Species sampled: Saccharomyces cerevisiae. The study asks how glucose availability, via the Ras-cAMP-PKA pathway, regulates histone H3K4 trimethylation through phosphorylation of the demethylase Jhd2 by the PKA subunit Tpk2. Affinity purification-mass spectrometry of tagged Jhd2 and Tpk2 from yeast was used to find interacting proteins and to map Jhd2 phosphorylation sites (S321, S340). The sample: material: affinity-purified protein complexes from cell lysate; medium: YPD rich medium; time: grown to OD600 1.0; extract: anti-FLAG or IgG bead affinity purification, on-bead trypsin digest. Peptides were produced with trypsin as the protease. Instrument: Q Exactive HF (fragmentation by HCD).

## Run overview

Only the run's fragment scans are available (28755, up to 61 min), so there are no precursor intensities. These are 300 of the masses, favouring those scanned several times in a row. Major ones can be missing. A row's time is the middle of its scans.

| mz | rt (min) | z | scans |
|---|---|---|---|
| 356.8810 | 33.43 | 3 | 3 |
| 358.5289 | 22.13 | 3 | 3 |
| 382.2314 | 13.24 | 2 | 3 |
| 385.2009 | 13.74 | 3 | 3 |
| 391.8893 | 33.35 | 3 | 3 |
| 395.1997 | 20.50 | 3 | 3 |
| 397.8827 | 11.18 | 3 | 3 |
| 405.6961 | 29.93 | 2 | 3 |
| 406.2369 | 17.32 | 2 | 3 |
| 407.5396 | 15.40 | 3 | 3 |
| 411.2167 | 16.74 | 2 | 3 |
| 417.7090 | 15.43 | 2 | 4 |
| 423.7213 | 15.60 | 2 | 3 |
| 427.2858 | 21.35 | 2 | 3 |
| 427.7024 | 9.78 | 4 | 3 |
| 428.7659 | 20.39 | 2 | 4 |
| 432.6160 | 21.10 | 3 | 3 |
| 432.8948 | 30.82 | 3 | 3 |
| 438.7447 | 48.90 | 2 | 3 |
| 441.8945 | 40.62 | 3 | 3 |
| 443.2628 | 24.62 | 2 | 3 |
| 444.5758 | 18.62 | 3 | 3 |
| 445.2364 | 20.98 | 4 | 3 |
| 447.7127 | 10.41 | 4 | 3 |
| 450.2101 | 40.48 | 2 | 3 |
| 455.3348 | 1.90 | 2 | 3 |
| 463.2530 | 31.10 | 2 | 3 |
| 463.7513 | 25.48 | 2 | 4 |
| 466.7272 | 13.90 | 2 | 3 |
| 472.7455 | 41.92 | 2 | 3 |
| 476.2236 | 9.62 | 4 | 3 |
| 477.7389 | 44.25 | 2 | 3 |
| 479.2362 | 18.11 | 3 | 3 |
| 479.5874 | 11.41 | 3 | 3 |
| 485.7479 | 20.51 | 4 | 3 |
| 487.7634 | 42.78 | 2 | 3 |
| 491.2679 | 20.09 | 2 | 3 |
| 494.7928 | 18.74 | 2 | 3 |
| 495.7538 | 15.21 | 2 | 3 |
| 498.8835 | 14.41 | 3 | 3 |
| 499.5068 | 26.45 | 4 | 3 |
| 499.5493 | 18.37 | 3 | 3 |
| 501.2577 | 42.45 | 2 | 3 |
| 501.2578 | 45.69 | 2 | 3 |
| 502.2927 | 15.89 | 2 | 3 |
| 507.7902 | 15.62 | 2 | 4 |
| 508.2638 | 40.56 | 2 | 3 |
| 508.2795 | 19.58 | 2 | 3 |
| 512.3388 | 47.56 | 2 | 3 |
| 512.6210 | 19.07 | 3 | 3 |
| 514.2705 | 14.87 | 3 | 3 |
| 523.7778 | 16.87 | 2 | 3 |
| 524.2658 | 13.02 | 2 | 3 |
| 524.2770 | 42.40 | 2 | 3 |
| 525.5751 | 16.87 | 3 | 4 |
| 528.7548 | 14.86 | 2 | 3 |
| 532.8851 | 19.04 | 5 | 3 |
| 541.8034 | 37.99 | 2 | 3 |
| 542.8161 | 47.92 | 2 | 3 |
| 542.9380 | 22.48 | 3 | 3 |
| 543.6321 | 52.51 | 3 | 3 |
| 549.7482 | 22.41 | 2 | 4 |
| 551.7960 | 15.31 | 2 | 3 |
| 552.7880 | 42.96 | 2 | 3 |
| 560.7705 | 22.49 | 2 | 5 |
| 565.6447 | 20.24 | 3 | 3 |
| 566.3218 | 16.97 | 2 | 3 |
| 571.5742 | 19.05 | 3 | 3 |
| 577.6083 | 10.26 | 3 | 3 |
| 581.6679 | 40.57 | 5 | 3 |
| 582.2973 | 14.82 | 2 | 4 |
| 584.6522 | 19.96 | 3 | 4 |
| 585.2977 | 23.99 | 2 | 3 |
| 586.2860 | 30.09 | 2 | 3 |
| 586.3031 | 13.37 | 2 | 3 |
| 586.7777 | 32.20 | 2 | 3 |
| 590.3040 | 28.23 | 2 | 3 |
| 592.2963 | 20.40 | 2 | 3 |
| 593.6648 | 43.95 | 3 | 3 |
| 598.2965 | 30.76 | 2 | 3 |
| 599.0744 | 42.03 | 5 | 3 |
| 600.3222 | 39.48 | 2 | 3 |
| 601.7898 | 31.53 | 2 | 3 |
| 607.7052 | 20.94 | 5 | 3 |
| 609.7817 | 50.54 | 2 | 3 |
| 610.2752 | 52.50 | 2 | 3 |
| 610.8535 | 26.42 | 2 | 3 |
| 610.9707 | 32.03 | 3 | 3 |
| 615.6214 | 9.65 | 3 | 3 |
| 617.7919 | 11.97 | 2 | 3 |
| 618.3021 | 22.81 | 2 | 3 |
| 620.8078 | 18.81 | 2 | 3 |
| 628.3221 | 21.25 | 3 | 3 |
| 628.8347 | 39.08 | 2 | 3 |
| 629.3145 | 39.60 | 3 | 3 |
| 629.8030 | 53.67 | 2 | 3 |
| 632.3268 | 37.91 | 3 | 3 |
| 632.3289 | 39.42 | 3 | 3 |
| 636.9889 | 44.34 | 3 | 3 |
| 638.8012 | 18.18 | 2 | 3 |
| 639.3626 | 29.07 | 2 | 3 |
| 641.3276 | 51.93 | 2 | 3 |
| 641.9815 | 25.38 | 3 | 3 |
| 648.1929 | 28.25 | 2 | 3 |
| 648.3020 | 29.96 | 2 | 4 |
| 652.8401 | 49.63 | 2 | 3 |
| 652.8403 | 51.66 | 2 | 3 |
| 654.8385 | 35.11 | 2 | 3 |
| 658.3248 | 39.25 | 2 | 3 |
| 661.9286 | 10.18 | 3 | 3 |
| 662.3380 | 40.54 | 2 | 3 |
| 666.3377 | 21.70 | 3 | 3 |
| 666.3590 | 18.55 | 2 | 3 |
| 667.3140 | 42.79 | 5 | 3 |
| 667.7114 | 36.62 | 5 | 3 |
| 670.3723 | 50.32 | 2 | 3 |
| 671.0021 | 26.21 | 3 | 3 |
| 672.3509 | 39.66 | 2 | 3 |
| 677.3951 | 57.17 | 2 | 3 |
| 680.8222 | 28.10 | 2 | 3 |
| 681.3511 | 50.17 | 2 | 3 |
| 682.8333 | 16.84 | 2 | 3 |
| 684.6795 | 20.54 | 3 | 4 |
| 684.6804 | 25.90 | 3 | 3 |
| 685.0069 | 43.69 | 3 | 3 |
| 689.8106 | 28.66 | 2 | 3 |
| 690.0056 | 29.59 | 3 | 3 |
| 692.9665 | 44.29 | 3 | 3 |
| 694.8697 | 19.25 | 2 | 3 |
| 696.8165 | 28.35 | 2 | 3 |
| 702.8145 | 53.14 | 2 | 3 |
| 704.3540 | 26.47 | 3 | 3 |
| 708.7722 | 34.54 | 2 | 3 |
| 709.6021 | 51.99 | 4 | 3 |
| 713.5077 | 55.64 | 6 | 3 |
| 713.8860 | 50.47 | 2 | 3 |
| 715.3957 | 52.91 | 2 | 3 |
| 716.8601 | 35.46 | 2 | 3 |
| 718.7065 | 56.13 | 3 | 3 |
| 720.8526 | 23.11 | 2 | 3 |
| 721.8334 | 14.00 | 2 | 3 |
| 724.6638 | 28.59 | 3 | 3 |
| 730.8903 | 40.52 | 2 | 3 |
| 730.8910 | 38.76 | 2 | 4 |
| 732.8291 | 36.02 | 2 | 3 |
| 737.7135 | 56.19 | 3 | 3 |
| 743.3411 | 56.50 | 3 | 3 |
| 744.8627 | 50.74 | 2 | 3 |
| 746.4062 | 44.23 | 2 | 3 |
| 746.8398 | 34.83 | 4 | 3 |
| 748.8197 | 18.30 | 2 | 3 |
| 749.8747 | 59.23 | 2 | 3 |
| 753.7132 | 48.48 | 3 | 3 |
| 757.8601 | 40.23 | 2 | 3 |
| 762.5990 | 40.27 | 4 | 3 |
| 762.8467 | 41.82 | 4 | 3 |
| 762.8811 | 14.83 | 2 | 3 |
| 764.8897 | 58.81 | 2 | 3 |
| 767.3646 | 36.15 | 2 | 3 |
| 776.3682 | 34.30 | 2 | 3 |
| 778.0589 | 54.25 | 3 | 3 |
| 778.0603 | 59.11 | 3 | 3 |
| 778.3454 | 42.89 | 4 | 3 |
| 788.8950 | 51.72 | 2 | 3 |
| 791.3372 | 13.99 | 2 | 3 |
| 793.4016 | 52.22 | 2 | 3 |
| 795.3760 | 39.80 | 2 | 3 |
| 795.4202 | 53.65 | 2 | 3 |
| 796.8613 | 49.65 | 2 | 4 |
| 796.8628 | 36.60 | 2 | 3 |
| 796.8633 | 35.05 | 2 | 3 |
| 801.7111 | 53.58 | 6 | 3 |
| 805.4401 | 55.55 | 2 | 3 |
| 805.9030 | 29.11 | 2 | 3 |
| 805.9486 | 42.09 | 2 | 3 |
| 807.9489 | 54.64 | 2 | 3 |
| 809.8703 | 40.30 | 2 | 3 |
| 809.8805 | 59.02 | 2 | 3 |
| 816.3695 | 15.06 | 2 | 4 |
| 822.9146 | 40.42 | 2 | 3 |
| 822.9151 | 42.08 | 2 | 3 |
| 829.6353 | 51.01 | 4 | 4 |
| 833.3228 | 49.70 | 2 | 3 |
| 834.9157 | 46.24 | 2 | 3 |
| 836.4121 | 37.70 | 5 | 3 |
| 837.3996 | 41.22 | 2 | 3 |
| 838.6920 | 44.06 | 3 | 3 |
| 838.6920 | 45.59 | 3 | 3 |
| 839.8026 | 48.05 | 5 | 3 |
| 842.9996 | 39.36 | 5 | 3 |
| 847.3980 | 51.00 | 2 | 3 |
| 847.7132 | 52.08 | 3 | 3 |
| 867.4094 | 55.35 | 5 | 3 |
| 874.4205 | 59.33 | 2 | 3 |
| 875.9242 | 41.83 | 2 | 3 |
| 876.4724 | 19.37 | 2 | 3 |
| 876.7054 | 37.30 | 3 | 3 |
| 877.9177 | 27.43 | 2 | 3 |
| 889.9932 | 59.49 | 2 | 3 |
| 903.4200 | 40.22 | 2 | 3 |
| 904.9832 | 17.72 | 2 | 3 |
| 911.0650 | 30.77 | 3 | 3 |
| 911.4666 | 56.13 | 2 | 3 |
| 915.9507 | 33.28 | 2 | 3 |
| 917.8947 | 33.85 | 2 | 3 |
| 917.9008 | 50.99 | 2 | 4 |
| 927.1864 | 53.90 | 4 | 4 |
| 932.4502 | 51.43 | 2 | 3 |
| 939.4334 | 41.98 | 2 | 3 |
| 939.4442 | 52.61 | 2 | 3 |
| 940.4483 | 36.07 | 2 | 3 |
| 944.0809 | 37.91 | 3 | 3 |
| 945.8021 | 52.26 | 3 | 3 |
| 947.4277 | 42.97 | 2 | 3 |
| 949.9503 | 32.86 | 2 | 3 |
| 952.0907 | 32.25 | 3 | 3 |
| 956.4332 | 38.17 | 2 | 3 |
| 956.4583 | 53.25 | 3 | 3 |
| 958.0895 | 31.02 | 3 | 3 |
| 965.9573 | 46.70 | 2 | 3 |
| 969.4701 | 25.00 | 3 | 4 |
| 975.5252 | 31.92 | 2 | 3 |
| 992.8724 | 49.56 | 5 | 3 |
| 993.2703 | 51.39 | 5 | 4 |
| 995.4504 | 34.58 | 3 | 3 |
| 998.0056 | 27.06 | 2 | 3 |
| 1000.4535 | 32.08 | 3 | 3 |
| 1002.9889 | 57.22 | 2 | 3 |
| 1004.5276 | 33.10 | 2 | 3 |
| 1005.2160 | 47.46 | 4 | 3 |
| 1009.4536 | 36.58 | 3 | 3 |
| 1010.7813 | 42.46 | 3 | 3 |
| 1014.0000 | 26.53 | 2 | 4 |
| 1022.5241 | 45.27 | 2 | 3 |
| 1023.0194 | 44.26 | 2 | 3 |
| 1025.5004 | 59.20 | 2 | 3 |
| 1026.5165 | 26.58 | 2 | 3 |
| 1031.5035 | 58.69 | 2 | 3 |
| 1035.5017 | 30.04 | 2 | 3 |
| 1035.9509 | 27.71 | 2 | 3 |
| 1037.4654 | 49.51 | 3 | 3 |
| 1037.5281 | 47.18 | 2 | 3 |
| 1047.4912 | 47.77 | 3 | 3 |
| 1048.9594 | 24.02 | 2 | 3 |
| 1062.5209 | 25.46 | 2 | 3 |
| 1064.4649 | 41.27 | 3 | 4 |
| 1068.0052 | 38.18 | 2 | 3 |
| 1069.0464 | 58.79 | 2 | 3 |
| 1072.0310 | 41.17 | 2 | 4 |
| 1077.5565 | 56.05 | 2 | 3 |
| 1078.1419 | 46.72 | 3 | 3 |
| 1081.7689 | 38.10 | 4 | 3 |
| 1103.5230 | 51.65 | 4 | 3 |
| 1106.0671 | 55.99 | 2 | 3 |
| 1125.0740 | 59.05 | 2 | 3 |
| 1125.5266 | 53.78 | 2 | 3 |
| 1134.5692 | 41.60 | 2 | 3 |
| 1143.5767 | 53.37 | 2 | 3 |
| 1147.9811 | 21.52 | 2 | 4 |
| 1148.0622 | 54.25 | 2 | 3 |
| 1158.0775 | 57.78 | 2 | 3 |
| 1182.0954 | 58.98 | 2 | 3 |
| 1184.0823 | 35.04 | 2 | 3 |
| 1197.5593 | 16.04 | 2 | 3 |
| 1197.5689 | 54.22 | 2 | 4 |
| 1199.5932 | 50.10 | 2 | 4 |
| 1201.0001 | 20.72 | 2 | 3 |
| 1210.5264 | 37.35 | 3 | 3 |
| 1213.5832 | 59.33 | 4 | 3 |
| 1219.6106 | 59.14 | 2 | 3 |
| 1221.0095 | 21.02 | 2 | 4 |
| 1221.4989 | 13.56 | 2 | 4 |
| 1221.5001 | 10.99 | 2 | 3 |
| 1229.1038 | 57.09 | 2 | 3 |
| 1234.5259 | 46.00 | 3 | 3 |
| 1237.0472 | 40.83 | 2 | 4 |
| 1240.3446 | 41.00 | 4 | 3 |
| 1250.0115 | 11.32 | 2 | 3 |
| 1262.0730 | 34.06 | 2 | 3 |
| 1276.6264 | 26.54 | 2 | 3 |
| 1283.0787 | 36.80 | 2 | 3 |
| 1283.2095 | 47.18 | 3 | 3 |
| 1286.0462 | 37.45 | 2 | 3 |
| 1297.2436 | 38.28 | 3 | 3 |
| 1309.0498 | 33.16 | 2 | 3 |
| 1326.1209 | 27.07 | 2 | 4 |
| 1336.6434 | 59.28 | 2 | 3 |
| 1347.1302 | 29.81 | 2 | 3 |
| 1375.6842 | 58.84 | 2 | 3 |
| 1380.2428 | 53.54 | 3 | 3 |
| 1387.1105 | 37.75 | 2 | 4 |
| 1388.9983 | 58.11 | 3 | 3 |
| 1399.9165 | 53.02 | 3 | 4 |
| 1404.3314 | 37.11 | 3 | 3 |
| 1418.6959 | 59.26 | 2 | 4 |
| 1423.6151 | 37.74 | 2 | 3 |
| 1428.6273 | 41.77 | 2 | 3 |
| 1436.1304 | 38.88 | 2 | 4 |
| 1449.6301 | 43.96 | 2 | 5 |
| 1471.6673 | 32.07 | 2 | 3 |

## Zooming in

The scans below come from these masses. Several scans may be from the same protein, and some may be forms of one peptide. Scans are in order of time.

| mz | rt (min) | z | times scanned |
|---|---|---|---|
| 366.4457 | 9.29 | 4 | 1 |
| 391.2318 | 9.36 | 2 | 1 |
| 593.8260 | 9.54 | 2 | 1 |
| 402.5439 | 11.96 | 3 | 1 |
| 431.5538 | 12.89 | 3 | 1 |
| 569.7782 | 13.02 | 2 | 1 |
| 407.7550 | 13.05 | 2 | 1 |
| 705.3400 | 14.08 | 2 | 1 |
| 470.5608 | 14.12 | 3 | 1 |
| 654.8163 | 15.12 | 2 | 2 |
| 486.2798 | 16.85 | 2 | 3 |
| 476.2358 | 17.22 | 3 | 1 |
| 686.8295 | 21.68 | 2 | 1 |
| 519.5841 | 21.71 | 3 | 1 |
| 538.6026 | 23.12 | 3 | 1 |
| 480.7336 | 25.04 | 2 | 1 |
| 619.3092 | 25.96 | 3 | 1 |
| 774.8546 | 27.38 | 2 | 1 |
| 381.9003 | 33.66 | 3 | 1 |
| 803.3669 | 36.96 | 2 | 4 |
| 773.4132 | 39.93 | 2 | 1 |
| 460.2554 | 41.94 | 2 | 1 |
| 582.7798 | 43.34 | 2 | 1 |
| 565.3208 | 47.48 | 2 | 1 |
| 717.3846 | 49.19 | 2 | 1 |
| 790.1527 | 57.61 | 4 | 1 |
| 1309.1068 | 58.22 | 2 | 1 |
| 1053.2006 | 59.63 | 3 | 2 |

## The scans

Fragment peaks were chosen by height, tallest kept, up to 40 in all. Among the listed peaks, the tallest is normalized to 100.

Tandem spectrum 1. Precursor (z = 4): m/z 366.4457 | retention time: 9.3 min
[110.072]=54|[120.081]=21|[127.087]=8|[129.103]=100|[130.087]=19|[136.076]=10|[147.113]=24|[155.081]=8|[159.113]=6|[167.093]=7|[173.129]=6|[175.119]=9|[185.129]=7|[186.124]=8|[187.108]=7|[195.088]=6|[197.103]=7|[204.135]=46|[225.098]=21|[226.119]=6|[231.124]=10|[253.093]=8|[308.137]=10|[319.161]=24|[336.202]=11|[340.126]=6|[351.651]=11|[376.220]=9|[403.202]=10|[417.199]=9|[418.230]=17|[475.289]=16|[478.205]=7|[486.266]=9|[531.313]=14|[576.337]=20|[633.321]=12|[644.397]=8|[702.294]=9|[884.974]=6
Interpretation: VSHDDKHIIVDGK
Probability correct: 99%
Source protein: Glyceraldehyde-3-phosphate dehydrogenase 3 (TDH3, P00359)
Peak annotations:
147.113: y1
204.135: y2
319.161: y3
418.230: y4
531.313: y5
644.397: y6
187.108: b2
129.103: y1-H2O
130.087: y1-NH3
186.124: y2-H2O
159.113: a2
340.126: int. SHD
110.072: imm H

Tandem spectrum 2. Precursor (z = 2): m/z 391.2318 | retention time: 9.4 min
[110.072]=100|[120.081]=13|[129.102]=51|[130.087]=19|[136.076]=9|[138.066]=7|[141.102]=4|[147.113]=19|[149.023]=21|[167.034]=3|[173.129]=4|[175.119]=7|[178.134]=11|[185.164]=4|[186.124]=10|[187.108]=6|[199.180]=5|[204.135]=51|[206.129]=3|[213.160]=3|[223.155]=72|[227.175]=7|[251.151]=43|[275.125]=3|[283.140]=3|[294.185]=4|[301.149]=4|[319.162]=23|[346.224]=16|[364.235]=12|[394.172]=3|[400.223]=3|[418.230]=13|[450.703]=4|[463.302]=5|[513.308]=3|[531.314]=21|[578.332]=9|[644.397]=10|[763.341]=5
Compared with scan 1, the neutral mass is about 681.30 Da lighter. The peaks in common include that scan's y1, y2, y3, y4, y5 and y6.
Interpretation: HIIVDGK
Probability correct: 99%
Source protein: Glyceraldehyde-3-phosphate dehydrogenase 3 (TDH3, P00359)
Peak annotations:
147.113: y1
204.135: y2
319.162: y3
418.230: y4
531.314: y5
644.397: y6
251.151: b2
364.235: b3
463.302: b4
578.332: b5
129.102: y1-H2O
130.087: y1-NH3
186.124: y2-H2O
187.108: y2-NH3
301.149: y3-H2O
400.223: y4-H2O
513.308: y5-H2O
346.224: b3-H2O
223.155: a2
185.164: int. IV-CO
199.180: int. II-CO
213.160: int. IV
227.175: int. II
110.072: imm H

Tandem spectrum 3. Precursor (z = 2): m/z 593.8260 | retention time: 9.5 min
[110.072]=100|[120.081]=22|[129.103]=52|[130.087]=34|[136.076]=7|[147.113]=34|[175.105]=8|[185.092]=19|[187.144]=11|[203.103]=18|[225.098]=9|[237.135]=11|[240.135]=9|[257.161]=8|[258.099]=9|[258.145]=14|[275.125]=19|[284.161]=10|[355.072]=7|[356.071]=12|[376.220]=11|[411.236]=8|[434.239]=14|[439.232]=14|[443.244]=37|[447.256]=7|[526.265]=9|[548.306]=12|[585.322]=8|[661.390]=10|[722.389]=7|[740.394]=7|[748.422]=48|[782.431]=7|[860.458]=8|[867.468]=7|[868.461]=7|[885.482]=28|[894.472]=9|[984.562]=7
Interpretation: TTVHSLTATQK
Probability correct: 99%
Source protein: Glyceraldehyde-3-phosphate dehydrogenase 3 (TDH3, P00359)
Peak annotations:
147.113: y1
376.220: y3
447.256: y4
548.306: y5
661.390: y6
748.422: y7
885.482: y8
443.244: y8^2+
203.103: b2
439.232: b4
526.265: b5
740.394: b7
129.103: y1-H2O
130.087: y1-NH3
257.161: y2-H2O
258.145: y2-NH3
867.468: y8-H2O
868.461: y8-NH3
434.239: y8-H2O^2+
185.092: b2-H2O
284.161: b3-H2O
722.389: b7-H2O
894.472: b9-H2O
411.236: a4
225.098: int. HS
237.135: int. VH
110.072: imm H

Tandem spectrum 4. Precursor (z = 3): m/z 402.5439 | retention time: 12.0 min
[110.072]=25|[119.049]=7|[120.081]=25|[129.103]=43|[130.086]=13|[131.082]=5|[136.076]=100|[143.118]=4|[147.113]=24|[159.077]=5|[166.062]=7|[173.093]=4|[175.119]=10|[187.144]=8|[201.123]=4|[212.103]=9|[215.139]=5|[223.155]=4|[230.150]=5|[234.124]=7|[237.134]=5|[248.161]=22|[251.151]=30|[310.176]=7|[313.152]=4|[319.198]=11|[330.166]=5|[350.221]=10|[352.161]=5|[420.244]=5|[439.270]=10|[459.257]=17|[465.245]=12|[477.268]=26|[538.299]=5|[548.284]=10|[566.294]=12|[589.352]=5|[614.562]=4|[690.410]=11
Interpretation: LHVDTYGTATK
Probability correct: 99%
Source protein: S-adenosylmethionine synthase 2 (SAM2, P19358) (or a close relative)
Peak annotations:
147.113: y1
248.161: y2
319.198: y3
420.244: y4
477.268: y5
251.151: b2
350.221: b3
465.245: b4
566.294: b5
129.103: y1-H2O
130.086: y1-NH3
230.150: y2-H2O
459.257: y5-H2O
548.284: b5-H2O
223.155: a2
538.299: a5
131.082: int. GT-CO
159.077: int. GT
173.093: int. TA
237.134: int. HV
352.161: int. HVD
110.072: imm H
136.076: imm Y

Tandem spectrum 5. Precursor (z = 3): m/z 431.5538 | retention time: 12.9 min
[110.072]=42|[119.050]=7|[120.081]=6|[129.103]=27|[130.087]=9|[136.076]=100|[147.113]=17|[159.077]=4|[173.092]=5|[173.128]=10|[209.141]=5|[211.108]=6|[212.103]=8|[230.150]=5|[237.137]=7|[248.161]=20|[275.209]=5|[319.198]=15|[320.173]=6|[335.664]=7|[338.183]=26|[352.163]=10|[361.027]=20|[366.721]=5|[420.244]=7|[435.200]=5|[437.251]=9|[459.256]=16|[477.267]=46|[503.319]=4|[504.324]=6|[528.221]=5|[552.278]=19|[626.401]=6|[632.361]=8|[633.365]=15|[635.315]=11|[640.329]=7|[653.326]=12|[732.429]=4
Compared with scan 4, this peptide measures about 87.03 Da heavier. Recurring here: that scan's y1, y2, y3, y4 and y5. Moved by the same mass: scan 4's b2 to 338.183 (b3 here), b3 to 437.251 (b4 here), b4 to 552.278 (b5 here), b5 to 653.326 (b6 here).
Interpretation: SLHVDTYGTATK
Probability correct: 99%
Source protein: S-adenosylmethionine synthase 2 (SAM2, P19358) (or a close relative)
Peak annotations:
147.113: y1
248.161: y2
319.198: y3
420.244: y4
477.267: y5
640.329: y6
338.183: b3
437.251: b4
552.278: b5
653.326: b6
129.103: y1-H2O
130.087: y1-NH3
230.150: y2-H2O
459.256: y5-H2O
320.173: b3-H2O
635.315: b6-H2O
173.128: a2
159.077: int. GT
173.092: int. TA
209.141: int. HV-CO
237.137: int. HV
352.163: int. HVD
110.072: imm H
136.076: imm Y

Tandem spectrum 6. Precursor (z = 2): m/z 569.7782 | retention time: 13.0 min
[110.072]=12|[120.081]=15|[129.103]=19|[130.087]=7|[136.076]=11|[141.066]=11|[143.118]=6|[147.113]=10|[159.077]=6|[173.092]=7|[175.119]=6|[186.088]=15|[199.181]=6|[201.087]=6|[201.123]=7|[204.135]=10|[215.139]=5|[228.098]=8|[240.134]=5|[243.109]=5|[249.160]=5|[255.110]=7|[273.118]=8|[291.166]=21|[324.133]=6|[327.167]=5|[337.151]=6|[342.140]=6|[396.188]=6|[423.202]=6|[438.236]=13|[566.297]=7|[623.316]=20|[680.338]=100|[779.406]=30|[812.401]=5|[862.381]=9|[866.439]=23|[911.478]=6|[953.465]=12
Interpretation: GGASSVGGGAFSGK
Probability correct: 99%
Source protein: S-adenosylmethionine synthase 2 (SAM2, P19358) (or a close relative)
Peak annotations:
147.113: y1
204.135: y2
291.166: y3
438.236: y4
566.297: y6
623.316: y7
680.338: y8
779.406: y9
866.439: y10
953.465: y11
186.088: b3
273.118: b4
129.103: y1-H2O
130.087: y1-NH3
255.110: b4-H2O
342.140: b5-H2O
141.066: int. AS-H2O
159.077: int. AS
243.109: int. GGGA
120.081: imm F

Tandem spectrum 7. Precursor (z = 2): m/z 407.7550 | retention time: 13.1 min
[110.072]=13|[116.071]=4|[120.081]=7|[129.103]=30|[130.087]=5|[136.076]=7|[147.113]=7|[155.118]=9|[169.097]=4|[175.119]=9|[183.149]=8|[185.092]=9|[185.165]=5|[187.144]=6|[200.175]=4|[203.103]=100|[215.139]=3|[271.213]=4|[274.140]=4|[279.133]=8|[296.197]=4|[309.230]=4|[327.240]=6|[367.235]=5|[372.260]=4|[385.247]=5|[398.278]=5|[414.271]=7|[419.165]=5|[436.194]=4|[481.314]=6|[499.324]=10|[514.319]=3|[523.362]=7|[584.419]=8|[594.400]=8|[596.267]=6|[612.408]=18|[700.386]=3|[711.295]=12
Interpretation: KVVITAPS
Probability correct: 55%
Source protein: Glyceraldehyde-3-phosphate dehydrogenase 3 (TDH3, P00359) (or a close relative), if the peptide is right
Peak annotations:
203.103: y2
274.140: y3
327.240: b3
612.408: b6
185.092: y2-H2O
309.230: b3-H2O
523.362: b5-H2O
594.400: b6-H2O
200.175: a2
169.097: int. AP
187.144: int. IT-CO
215.139: int. IT
385.247: int. VITA

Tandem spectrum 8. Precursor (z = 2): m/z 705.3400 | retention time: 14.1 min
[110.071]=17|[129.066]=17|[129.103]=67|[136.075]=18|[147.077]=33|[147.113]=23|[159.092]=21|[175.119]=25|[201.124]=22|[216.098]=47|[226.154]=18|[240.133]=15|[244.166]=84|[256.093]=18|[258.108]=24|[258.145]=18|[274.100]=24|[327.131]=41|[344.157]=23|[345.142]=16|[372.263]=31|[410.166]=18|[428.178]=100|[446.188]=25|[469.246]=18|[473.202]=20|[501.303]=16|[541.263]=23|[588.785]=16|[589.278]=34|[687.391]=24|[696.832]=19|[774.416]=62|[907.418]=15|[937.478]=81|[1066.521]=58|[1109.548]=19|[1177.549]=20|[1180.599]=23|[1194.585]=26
Interpretation: TNQEYSWEKPK
Probability correct: 99%
Source protein: S-adenosylmethionine synthase 2 (SAM2, P19358)
Peak annotations:
147.113: y1
244.166: y2
372.263: y3
501.303: y4
774.416: y6
937.478: y7
469.246: y7^2+
1066.521: y8
1194.585: y9
216.098: b2
344.157: b3
473.202: b4
129.103: y1-H2O
226.154: y2-H2O
1177.549: y9-NH3
588.785: y9-H2O^2+
589.278: y9-NH3^2+
327.131: b3-NH3
696.832: precursor-NH3^2+
240.133: int. EK-H2O
258.108: int. QE
258.145: int. EK
136.075: imm Y
159.092: imm W

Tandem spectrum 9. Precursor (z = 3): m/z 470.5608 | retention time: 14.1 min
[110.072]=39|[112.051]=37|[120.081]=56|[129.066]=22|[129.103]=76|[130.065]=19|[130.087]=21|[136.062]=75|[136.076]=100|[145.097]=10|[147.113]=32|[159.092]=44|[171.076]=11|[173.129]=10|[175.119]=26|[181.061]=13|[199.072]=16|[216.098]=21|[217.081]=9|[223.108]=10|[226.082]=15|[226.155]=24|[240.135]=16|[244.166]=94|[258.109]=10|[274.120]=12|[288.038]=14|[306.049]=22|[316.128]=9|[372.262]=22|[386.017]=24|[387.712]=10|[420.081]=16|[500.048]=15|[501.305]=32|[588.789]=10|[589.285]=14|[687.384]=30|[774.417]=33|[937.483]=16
The same neutral mass as scan 8, at another charge and at about the same time. Recurring here: scan 8's b2, y1, y2, y3, y4, y6 and y7.
Interpretation: TNQEYSWEKPK
Probability correct: 99%
Source protein: S-adenosylmethionine synthase 2 (SAM2, P19358)
Peak annotations:
147.113: y1
244.166: y2
372.262: y3
501.305: y4
687.384: y5
774.417: y6
387.712: y6^2+
937.483: y7
216.098: b2
129.103: y1-H2O
130.087: y1-NH3
226.155: y2-H2O
588.789: y9-H2O^2+
589.285: y9-NH3^2+
199.072: b2-NH3
258.109: int. QE
274.120: int. SW
316.128: int. WE
136.076: imm Y
159.092: imm W

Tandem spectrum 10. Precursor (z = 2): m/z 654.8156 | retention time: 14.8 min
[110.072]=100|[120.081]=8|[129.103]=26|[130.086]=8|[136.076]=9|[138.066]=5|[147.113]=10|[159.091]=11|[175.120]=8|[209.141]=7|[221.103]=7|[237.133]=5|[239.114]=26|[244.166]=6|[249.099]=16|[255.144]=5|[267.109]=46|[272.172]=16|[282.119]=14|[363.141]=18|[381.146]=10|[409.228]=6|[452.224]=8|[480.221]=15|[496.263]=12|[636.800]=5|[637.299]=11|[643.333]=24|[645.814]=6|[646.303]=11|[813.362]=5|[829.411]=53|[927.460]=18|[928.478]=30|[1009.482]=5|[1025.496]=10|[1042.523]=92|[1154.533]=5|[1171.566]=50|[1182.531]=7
Interpretation: HENVWFSHPR
Probability correct: 99%
Source protein: Small ribosomal subunit protein uS14B (RPS29B, P41058) (or a close relative)
Peak annotations:
175.120: y1
272.172: y2
409.228: y3
496.263: y4
643.333: y5
829.411: y6
928.478: y7
1042.523: y8
1171.566: y9
267.109: b2
480.221: b4
813.362: b6
255.144: y2-NH3
1025.496: y8-NH3
1154.533: y9-NH3
249.099: b2-H2O
363.141: b3-H2O
239.114: a2
452.224: a4
645.814: precursor-H2O^2+
646.303: precursor-NH3^2+
110.072: imm H
120.081: imm F
159.091: imm W

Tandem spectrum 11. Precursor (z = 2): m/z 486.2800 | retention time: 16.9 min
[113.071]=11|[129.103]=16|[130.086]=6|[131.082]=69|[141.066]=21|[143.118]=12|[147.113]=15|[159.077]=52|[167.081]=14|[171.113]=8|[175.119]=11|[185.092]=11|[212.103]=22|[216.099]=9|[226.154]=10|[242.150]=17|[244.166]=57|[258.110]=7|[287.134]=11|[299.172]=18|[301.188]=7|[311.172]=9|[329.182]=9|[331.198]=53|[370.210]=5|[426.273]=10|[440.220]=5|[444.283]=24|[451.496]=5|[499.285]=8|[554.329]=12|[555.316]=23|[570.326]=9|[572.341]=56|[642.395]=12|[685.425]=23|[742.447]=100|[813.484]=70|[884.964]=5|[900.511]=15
Interpretation: ASAGIQLSPK
Probability correct: 99%
Source protein: Glyceraldehyde-3-phosphate dehydrogenase 3 (TDH3, P00359) (or a close relative)
Peak annotations:
147.113: y1
244.166: y2
331.198: y3
444.283: y4
572.341: y5
685.425: y6
742.447: y7
813.484: y8
900.511: y9
159.077: b2
287.134: b4
129.103: y1-H2O
130.086: y1-NH3
226.154: y2-H2O
426.273: y4-H2O
554.329: y5-H2O
555.316: y5-NH3
141.066: b2-H2O
212.103: b3-H2O
131.082: a2
143.118: int. GI-CO
167.081: int. SP-H2O
171.113: int. GI
185.092: int. SP
216.099: int. SAG
242.150: int. IQ
299.172: int. GIQ
311.172: int. QLS-H2O
329.182: int. QLS
370.210: int. AGIQ

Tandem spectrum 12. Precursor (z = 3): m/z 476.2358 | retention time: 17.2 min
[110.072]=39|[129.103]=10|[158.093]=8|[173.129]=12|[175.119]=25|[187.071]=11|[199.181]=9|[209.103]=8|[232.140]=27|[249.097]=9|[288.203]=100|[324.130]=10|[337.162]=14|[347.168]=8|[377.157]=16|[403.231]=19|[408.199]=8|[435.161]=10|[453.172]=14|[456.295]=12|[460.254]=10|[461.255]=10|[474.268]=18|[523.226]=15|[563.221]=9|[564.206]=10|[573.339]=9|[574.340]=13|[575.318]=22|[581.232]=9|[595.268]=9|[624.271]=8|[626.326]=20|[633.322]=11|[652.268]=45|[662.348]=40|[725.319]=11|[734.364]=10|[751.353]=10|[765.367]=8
Interpretation: AQHADEISTADLR
Probability correct: 99%
Source protein: S-adenosylmethionine synthase 2 (SAM2, P19358)
Peak annotations:
175.119: y1
288.203: y2
403.231: y3
474.268: y4
575.318: y5
662.348: y6
337.162: b3
408.199: b4
523.226: b5
652.268: b6
158.093: y1-NH3
624.271: a6
187.071: int. AD
209.103: int. HA
324.130: int. HAD
453.172: int. HADE
110.072: imm H

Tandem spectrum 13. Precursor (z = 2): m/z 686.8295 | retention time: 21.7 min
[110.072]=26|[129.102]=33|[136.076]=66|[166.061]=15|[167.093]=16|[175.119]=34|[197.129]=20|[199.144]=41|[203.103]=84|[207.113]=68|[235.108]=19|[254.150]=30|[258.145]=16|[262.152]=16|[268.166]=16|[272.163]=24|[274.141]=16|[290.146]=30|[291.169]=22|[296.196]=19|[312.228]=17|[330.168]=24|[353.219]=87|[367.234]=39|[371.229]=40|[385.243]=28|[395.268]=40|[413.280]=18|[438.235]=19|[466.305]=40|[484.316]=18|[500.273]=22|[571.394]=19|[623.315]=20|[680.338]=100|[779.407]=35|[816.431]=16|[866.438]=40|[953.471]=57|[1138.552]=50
Compared with scan 6, the neutral mass is about 234.10 Da heavier. The peaks in common include that scan's y3, y4, y7, y8, y9, y10 and y11.
Interpretation: AYGGASSVGGGAFSGK
Probability correct: 99%
Source protein: S-adenosylmethionine synthase 2 (SAM2, P19358) (or a close relative)
Peak annotations:
291.169: y3
438.235: y4
623.315: y7
680.338: y8
779.407: y9
866.438: y10
953.471: y11
1138.552: y14
235.108: b2
129.102: y1-H2O
274.141: y3-NH3
207.113: a2
136.076: imm Y

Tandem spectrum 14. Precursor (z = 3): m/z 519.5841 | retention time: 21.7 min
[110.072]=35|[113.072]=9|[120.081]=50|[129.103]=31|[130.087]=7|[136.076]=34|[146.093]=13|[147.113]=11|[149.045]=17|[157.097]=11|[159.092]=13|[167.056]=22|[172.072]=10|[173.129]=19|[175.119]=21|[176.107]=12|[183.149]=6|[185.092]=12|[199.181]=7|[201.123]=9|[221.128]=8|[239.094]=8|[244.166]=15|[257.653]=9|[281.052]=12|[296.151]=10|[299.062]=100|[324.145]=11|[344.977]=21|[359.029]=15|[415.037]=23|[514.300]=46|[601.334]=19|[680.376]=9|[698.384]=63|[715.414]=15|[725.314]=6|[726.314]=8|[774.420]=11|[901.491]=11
Against scan 8, the neutral mass is about 147.07 Da heavier. Shared peaks include that scan's y1, y2 and y6.
Interpretation: FTNQEYSWEKPK
Probability correct: 65%
Source protein: S-adenosylmethionine synthase 2 (SAM2, P19358), if the peptide is right
Peak annotations:
147.113: y1
244.166: y2
774.420: y6
129.103: y1-H2O
130.087: y1-NH3
221.128: a2
120.081: imm F
136.076: imm Y
159.092: imm W

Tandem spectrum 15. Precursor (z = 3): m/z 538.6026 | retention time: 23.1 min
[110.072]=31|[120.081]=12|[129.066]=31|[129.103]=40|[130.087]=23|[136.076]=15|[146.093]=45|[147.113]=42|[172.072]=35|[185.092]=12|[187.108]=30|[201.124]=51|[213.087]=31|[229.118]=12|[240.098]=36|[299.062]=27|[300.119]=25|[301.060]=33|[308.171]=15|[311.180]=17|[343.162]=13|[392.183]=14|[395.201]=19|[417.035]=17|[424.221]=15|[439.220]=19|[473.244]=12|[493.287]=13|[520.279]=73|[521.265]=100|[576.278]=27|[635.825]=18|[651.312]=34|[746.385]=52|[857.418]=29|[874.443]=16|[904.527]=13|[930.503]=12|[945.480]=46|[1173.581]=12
Interpretation: QQSPDIAQGLHYEK
Probability correct: 99%
Source protein: S-adenosylmethionine synthase 2 (SAM2, P19358)
Peak annotations:
147.113: y1
439.220: y3
576.278: y4
746.385: y6
874.443: y7
945.480: y8
473.244: y8^2+
1173.581: y10
635.825: y11^2+
424.221: y11^3+
129.103: y1-H2O
130.087: y1-NH3
857.418: y7-NH3
240.098: b2-NH3
651.312: b6-H2O
185.092: int. SP
201.124: int. DI-CO
213.087: int. PD
229.118: int. DI
300.119: int. SPD
308.171: int. GLH
110.072: imm H
136.076: imm Y

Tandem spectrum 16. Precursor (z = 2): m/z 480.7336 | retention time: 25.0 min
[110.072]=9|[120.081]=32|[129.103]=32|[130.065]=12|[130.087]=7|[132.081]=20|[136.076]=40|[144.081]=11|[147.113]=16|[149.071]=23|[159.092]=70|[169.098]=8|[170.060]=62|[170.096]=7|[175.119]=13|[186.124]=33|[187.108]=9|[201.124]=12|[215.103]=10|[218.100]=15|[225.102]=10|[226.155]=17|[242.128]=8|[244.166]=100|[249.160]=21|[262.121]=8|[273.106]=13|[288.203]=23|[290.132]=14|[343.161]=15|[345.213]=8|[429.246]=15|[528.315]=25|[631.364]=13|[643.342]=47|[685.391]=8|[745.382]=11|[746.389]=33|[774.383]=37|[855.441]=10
Interpretation: WMDVGQPK
Probability correct: 99%
Source protein: Mannose-1-phosphate guanyltransferase (PSA1, P41940)
Peak annotations:
147.113: y1
244.166: y2
429.246: y4
528.315: y5
643.342: y6
774.383: y7
129.103: y1-H2O
130.087: y1-NH3
226.155: y2-H2O
290.132: a2
159.092: imm W

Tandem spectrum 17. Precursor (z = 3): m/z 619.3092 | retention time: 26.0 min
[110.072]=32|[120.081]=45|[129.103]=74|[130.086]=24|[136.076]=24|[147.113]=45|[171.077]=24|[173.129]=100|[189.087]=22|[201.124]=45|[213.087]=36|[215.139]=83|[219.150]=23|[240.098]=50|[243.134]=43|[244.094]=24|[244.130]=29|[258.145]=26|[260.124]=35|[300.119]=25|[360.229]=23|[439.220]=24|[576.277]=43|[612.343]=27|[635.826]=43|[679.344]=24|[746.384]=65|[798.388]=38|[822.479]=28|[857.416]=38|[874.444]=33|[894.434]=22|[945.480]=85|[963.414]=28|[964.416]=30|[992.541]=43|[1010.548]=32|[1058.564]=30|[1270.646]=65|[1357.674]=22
Compared with scan 15, this peptide measures about 242.12 Da heavier. The peaks in common include that scan's y1, y3, y4, y6, y7, y8 and y11^2+.
Interpretation: IEQQSPDIAQGLHYEK
Probability correct: 99%
Source protein: S-adenosylmethionine synthase 2 (SAM2, P19358)
Peak annotations:
147.113: y1
439.220: y3
576.277: y4
746.384: y6
874.444: y7
945.480: y8
1058.564: y9
1270.646: y11
635.826: y11^2+
1357.674: y12
679.344: y12^2+
243.134: b2
129.103: y1-H2O
130.086: y1-NH3
258.145: y2-H2O
857.416: y7-NH3
798.388: y14-H2O^2+
215.139: a2
213.087: int. PD
300.119: int. SPD
110.072: imm H
136.076: imm Y

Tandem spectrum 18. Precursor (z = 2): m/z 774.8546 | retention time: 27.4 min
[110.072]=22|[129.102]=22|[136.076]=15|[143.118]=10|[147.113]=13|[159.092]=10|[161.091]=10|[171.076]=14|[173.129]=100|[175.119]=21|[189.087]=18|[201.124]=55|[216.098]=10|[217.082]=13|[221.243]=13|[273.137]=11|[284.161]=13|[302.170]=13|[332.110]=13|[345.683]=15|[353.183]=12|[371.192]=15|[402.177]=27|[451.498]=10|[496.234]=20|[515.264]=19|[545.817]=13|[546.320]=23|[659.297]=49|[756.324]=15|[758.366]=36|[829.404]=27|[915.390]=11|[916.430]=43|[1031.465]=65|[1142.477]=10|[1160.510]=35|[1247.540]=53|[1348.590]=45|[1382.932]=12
Interpretation: SLTSEDSAVYFCAR
Probability correct: 99%
Peak annotations:
175.119: y1
496.234: y4
659.297: y5
758.366: y6
829.404: y7
916.430: y8
1031.465: y9
1160.510: y10
1247.540: y11
1348.590: y12
201.124: b2
302.170: b3
284.161: b3-H2O
371.192: b4-H2O
173.129: a2
161.091: int. TS-CO
171.076: int. TS-H2O
189.087: int. TS
217.082: int. SE
332.110: int. SED
136.076: imm Y

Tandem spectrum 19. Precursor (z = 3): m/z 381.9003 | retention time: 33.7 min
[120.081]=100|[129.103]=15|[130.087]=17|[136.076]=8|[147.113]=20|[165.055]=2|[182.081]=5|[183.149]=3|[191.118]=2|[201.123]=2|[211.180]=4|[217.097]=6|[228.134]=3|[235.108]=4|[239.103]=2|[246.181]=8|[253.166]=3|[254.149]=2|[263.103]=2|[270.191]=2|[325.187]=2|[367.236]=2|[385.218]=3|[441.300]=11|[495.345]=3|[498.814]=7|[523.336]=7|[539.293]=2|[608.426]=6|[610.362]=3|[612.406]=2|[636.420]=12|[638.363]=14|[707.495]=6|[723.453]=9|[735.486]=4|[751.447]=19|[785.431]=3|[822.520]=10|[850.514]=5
Interpretation: FDLRPGVLVK
Probability correct: 99%
Source protein: S-adenosylmethionine synthase 2 (SAM2, P19358) (or a close relative)
Peak annotations:
147.113: y1
246.181: y2
612.406: y6
441.300: y8^2+
498.814: y9^2+
263.103: b2
785.431: b7
129.103: y1-H2O
130.087: y1-NH3
235.108: a2
254.149: int. PGV
270.191: int. LR
367.236: int. PGVL
385.218: int. DLR
120.081: imm F

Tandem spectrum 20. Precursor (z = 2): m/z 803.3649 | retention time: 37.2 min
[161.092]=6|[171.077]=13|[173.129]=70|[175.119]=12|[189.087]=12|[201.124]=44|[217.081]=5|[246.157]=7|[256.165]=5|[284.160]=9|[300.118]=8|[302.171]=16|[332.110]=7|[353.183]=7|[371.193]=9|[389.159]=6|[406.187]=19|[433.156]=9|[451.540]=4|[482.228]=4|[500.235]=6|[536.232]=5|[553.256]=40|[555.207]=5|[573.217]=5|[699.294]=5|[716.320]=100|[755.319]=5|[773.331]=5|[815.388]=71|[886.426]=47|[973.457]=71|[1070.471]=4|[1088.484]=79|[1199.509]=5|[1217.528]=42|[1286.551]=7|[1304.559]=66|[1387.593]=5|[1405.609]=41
Relative to scan 18, the neutral mass is about 57.02 Da heavier. Recurring here: scan 18's b2, b3 and y1. Shifted by that mass: that scan's y4 to 553.256, y5 to 716.320, y6 to 815.388, y7 to 886.426, y8 to 973.457.
Interpretation: SLTSEDSAVYFC(+57.02)AR
Probability correct: 99%
Peak annotations:
175.119: y1
246.157: y2
406.187: y3
553.256: y4
716.320: y5
815.388: y6
886.426: y7
973.457: y8
1088.484: y9
1217.528: y10
1304.559: y11
1405.609: y12
201.124: b2
302.171: b3
389.159: y3-NH3
536.232: y4-NH3
699.294: y5-NH3
1070.471: y9-H2O
1199.509: y10-H2O
1286.551: y11-H2O
1387.593: y12-H2O
284.160: b3-H2O
371.193: b4-H2O
500.235: b5-H2O
773.331: b8-H2O
173.129: a2
161.092: int. TS-CO
171.077: int. TS-H2O
189.087: int. TS
217.081: int. SE
332.110: int. SED
433.156: int. TSED

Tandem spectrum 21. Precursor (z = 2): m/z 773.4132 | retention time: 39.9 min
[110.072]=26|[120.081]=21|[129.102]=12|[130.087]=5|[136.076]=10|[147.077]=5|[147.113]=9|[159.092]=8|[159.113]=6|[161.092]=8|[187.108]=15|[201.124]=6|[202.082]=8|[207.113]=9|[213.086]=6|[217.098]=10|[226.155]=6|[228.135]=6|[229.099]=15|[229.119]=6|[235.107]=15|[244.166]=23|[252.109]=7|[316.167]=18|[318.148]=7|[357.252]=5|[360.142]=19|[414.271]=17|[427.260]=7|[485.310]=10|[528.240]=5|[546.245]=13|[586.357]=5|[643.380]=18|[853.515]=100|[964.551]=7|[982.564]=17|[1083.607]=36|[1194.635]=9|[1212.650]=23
Interpretation: FSVETEPLGTAGPLK
Probability correct: 98%
Source protein: Mannose-1-phosphate guanyltransferase (PSA1, P41940)
Peak annotations:
147.113: y1
357.252: y3
414.271: y4
485.310: y5
586.357: y6
643.380: y7
853.515: y9
427.260: y9^2+
982.564: y10
1083.607: y11
1212.650: y12
235.107: b2
129.102: y1-H2O
130.087: y1-NH3
964.551: y10-H2O
1194.635: y12-H2O
217.098: b2-H2O
316.167: b3-H2O
207.113: a2
159.113: int. SV-CO
187.108: int. SV
201.124: int. VE-CO
229.119: int. VE
360.142: int. ETE
120.081: imm F

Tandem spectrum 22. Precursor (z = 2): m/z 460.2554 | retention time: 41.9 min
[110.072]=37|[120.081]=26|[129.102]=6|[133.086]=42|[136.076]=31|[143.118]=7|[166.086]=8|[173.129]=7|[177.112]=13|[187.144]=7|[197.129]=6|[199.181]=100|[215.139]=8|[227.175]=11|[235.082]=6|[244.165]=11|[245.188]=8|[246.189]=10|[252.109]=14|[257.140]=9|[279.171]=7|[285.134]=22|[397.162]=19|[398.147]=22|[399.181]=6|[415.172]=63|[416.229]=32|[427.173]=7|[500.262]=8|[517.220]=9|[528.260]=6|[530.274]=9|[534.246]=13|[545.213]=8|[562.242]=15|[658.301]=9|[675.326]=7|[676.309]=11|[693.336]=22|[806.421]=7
Interpretation: LIYNHFL
Probability correct: 99%
Source protein: Protein GVP36 (GVP36, P40531)
Peak annotations:
279.171: y2
416.229: y3
530.274: y4
693.336: y5
806.421: y6
227.175: b2
676.309: y5-NH3
199.181: a2
252.109: int. NH
257.140: int. HF-CO
285.134: int. HF
415.172: int. YNH
528.260: int. IYNH
562.242: int. YNHF
110.072: imm H
120.081: imm F
136.076: imm Y

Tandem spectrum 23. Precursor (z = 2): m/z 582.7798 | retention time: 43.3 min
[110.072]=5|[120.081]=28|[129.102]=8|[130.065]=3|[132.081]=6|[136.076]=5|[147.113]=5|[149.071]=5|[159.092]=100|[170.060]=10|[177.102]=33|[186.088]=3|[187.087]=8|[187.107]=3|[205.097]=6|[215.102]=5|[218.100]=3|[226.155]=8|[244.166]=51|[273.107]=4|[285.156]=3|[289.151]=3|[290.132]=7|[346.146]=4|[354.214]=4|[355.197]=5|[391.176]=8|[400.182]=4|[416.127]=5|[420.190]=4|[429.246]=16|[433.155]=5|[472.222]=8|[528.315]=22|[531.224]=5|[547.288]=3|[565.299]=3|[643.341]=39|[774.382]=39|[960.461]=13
Compared with scan 16, this peptide measures about 204.09 Da heavier. Shared peaks include that scan's y1, y2, y4, y5, y6 and y7.
Interpretation: GFWMDVGQPK
Probability correct: 99%
Source protein: Mannose-1-phosphate guanyltransferase (PSA1, P41940)
Peak annotations:
147.113: y1
244.166: y2
429.246: y4
528.315: y5
643.341: y6
774.382: y7
960.461: y8
205.097: b2
391.176: b3
129.102: y1-H2O
226.155: y2-H2O
354.214: y3-H2O
355.197: y3-NH3
472.222: y8-NH3^2+
187.087: b2-H2O
177.102: a2
186.088: int. GQ
187.107: int. DV-CO
215.102: int. DV
285.156: int. VGQ
346.146: int. MDV
400.182: int. DVGQ
433.155: int. WMD
120.081: imm F
159.092: imm W

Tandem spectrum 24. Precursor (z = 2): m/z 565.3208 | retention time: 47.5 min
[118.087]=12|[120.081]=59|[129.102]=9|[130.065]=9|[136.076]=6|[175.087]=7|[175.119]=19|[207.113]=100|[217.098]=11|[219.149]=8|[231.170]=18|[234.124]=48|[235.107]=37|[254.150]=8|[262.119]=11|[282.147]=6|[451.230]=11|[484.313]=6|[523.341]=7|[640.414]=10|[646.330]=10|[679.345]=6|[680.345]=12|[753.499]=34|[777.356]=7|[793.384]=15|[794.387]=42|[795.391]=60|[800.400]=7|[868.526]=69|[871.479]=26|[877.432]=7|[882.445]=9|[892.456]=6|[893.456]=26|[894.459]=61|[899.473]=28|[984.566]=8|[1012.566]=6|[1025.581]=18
Interpretation: NFDLRPGVLV
Probability correct: 99%
Source protein: S-adenosylmethionine synthase 2 (SAM2, P19358) (or a close relative)
Peak annotations:
118.087: y1
231.170: y2
484.313: y5
640.414: y6
753.499: y7
868.526: y8
262.119: b2
646.330: b5
800.400: b7
899.473: b8
1012.566: b9
882.445: b8-NH3
234.124: a2
871.479: a8
984.566: a9
254.150: int. PGV
120.081: imm F

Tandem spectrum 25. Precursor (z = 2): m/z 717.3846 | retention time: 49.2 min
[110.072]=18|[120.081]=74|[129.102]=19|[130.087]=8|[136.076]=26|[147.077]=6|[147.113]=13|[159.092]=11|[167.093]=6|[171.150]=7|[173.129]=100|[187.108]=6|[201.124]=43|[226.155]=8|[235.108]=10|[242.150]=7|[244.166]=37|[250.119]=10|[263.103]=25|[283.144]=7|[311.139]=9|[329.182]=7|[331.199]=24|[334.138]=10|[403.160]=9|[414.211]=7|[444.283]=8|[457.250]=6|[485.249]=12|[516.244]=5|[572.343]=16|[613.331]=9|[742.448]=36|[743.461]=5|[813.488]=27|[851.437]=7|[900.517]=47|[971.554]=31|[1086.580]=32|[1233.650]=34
Relative to scan 11, the neutral mass is about 462.21 Da heavier. The peaks in common include that scan's y1, y2, y3, y4, y5, y7, y8 and y9.
Interpretation: SIFDASAGIQLSPK
Probability correct: 99%
Source protein: Glyceraldehyde-3-phosphate dehydrogenase 3 (TDH3, P00359) (or a close relative)
Peak annotations:
147.113: y1
244.166: y2
331.199: y3
444.283: y4
572.343: y5
742.448: y7
813.488: y8
900.517: y9
971.554: y10
1086.580: y11
1233.650: y12
201.124: b2
129.102: y1-H2O
130.087: y1-NH3
226.155: y2-H2O
516.244: b5-H2O
173.129: a2
235.108: int. FD-CO
242.150: int. IQ
263.103: int. FD
329.182: int. QLS
334.138: int. FDA
120.081: imm F

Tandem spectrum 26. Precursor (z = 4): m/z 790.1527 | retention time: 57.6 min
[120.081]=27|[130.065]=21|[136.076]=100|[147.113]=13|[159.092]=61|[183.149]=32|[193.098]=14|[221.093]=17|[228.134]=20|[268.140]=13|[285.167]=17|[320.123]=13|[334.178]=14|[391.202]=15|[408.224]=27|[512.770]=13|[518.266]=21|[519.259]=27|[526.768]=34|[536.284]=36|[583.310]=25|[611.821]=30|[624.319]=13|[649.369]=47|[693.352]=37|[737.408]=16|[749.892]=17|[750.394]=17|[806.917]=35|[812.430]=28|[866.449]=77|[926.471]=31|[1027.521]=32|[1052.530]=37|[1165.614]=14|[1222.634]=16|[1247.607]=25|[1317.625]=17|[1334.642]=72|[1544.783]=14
Interpretation: QRPGQGLEWIGYINPGNGYTKYNEKFK
Probability correct: 90%
Peak annotations:
147.113: y1
285.167: b2
624.319: b6
737.408: b7
866.449: b8
1052.530: b9
526.768: b9^2+
1165.614: b10
583.310: b10^2+
1222.634: b11
611.821: b11^2+
693.352: b12^2+
749.892: b13^2+
806.917: b14^2+
268.140: b2-NH3
193.098: int. GY-CO
221.093: int. GY
228.134: int. IN
334.178: int. IGY
519.259: int. NEKF
120.081: imm F
136.076: imm Y
159.092: imm W
750.394: b13^2+ iso1

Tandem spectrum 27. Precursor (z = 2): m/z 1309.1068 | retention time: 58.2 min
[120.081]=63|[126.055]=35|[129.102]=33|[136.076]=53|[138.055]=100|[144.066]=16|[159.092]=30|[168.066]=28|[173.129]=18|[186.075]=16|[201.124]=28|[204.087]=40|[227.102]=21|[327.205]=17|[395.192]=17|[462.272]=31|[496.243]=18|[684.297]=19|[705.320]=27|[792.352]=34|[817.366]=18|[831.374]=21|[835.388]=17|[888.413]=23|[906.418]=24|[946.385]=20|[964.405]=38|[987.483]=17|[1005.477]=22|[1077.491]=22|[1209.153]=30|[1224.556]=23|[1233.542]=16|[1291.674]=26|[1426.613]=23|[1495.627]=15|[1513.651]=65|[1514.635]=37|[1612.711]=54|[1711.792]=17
Interpretation: GVLGYTEDAVVSSDFLGDSHSSIFD
Probability correct: 90%
Source protein: Glyceraldehyde-3-phosphate dehydrogenase 3 (TDH3, P00359)
Peak annotations:
705.320: y6
792.352: y7
964.405: y9
1077.491: y10
1224.556: y11
1426.613: y13
1513.651: y14
1612.711: y15
1711.792: y16
327.205: b4
835.388: b8
906.418: b9
1005.477: b10
946.385: y9-H2O
1495.627: y14-H2O
817.366: b8-H2O
888.413: b9-H2O
987.483: b10-H2O
129.102: a2
173.129: int. SI-CO
201.124: int. SI
120.081: imm F
136.076: imm Y

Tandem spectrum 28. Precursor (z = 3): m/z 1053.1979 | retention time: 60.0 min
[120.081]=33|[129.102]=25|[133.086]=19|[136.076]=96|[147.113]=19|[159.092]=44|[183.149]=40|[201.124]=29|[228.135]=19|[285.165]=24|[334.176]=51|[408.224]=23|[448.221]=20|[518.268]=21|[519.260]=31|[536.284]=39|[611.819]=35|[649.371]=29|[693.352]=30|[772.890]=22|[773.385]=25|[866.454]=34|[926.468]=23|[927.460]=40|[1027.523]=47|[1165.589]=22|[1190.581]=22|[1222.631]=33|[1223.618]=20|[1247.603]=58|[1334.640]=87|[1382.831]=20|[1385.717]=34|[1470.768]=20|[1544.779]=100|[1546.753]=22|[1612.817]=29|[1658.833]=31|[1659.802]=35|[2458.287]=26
Same neutral mass as scan 26, at another charge, but 2 min later. Recurring here: scan 26's b2, b8, b11, b11^2+, b12^2+ and y1.
Interpretation: QRPGQGLEWIGYINPGNGYTKYNEKFK
Probability correct: 90%
Peak annotations:
147.113: y1
773.385: y13^2+
1659.802: y14
285.165: b2
866.454: b8
1222.631: b11
611.819: b11^2+
693.352: b12^2+
1612.817: b14
129.102: y1-H2O
334.176: int. IGY
448.221: int. GYIN
120.081: imm F
136.076: imm Y
159.092: imm W

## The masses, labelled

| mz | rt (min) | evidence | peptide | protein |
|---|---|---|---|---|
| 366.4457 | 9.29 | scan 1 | VSHDDKHIIVDGK | TDH3 |
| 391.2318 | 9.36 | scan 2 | HIIVDGK | TDH3 |
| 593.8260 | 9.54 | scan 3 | TTVHSLTATQK | TDH3 |
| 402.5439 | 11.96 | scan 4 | LHVDTYGTATK | SAM2 (or a close relative) |
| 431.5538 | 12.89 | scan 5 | SLHVDTYGTATK | SAM2 (or a close relative) |
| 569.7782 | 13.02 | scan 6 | GGASSVGGGAFSGK | SAM2 (or a close relative) |
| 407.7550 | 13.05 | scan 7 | KVVITAPS (uncertain) | TDH3 (or a close relative), if the peptide is right |
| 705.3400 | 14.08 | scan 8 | TNQEYSWEKPK | SAM2 |
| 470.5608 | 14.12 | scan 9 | TNQEYSWEKPK | SAM2 |
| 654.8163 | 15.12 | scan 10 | HENVWFSHPR | RPS29B (or a close relative) |
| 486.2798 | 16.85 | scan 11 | ASAGIQLSPK | TDH3 (or a close relative) |
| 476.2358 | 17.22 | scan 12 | AQHADEISTADLR | SAM2 |
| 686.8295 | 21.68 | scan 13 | AYGGASSVGGGAFSGK | SAM2 (or a close relative) |
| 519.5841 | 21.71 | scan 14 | FTNQEYSWEKPK (uncertain) | SAM2, if the peptide is right |
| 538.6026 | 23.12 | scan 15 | QQSPDIAQGLHYEK | SAM2 |
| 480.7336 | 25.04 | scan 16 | WMDVGQPK | PSA1 |
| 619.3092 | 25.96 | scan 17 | IEQQSPDIAQGLHYEK | SAM2 |
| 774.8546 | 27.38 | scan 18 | SLTSEDSAVYFCAR | - |
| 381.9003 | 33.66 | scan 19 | FDLRPGVLVK | SAM2 (or a close relative) |
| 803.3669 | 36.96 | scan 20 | SLTSEDSAVYFC(+57.02)AR | - |
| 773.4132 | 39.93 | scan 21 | FSVETEPLGTAGPLK | PSA1 |
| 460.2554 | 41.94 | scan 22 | LIYNHFL | GVP36 |
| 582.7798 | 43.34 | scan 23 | GFWMDVGQPK | PSA1 |
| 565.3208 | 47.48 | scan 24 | NFDLRPGVLV | SAM2 (or a close relative) |
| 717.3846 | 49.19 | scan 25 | SIFDASAGIQLSPK | TDH3 (or a close relative) |
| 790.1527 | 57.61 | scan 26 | QRPGQGLEWIGYINPGNGYTKYNEKFK | - |
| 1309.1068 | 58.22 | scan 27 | GVLGYTEDAVVSSDFLGDSHSSIFD | TDH3 |
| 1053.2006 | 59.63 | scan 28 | QRPGQGLEWIGYINPGNGYTKYNEKFK | - |

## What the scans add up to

- Scans 1, 2, 3, 11, 25 and 27: 6 peptides of Glyceraldehyde-3-phosphate dehydrogenase 3 (TDH3, P00359). These scans cover residues 58-70, 174-184 and 270-304 of its 332 residues. 2 of the peptides could also come from a close relative. Scan 7 may belong here too.
- Scans 4, 5, 6, 8, 9, 12, 13, 15, 17, 19 and 24: 10 peptides of S-adenosylmethionine synthase 2 (SAM2, P19358). These scans cover residues 99-114, 196-208, 259-274, 318-329, 341-351 and 370-380 of its 384 residues. 6 of the peptides could also come from a close relative. Scan 14 may belong here too.
- Scans 16, 21 and 23: 3 peptides of Mannose-1-phosphate guanyltransferase (PSA1, P41940). These scans cover residues 77-91 and 215-224 of its 361 residues.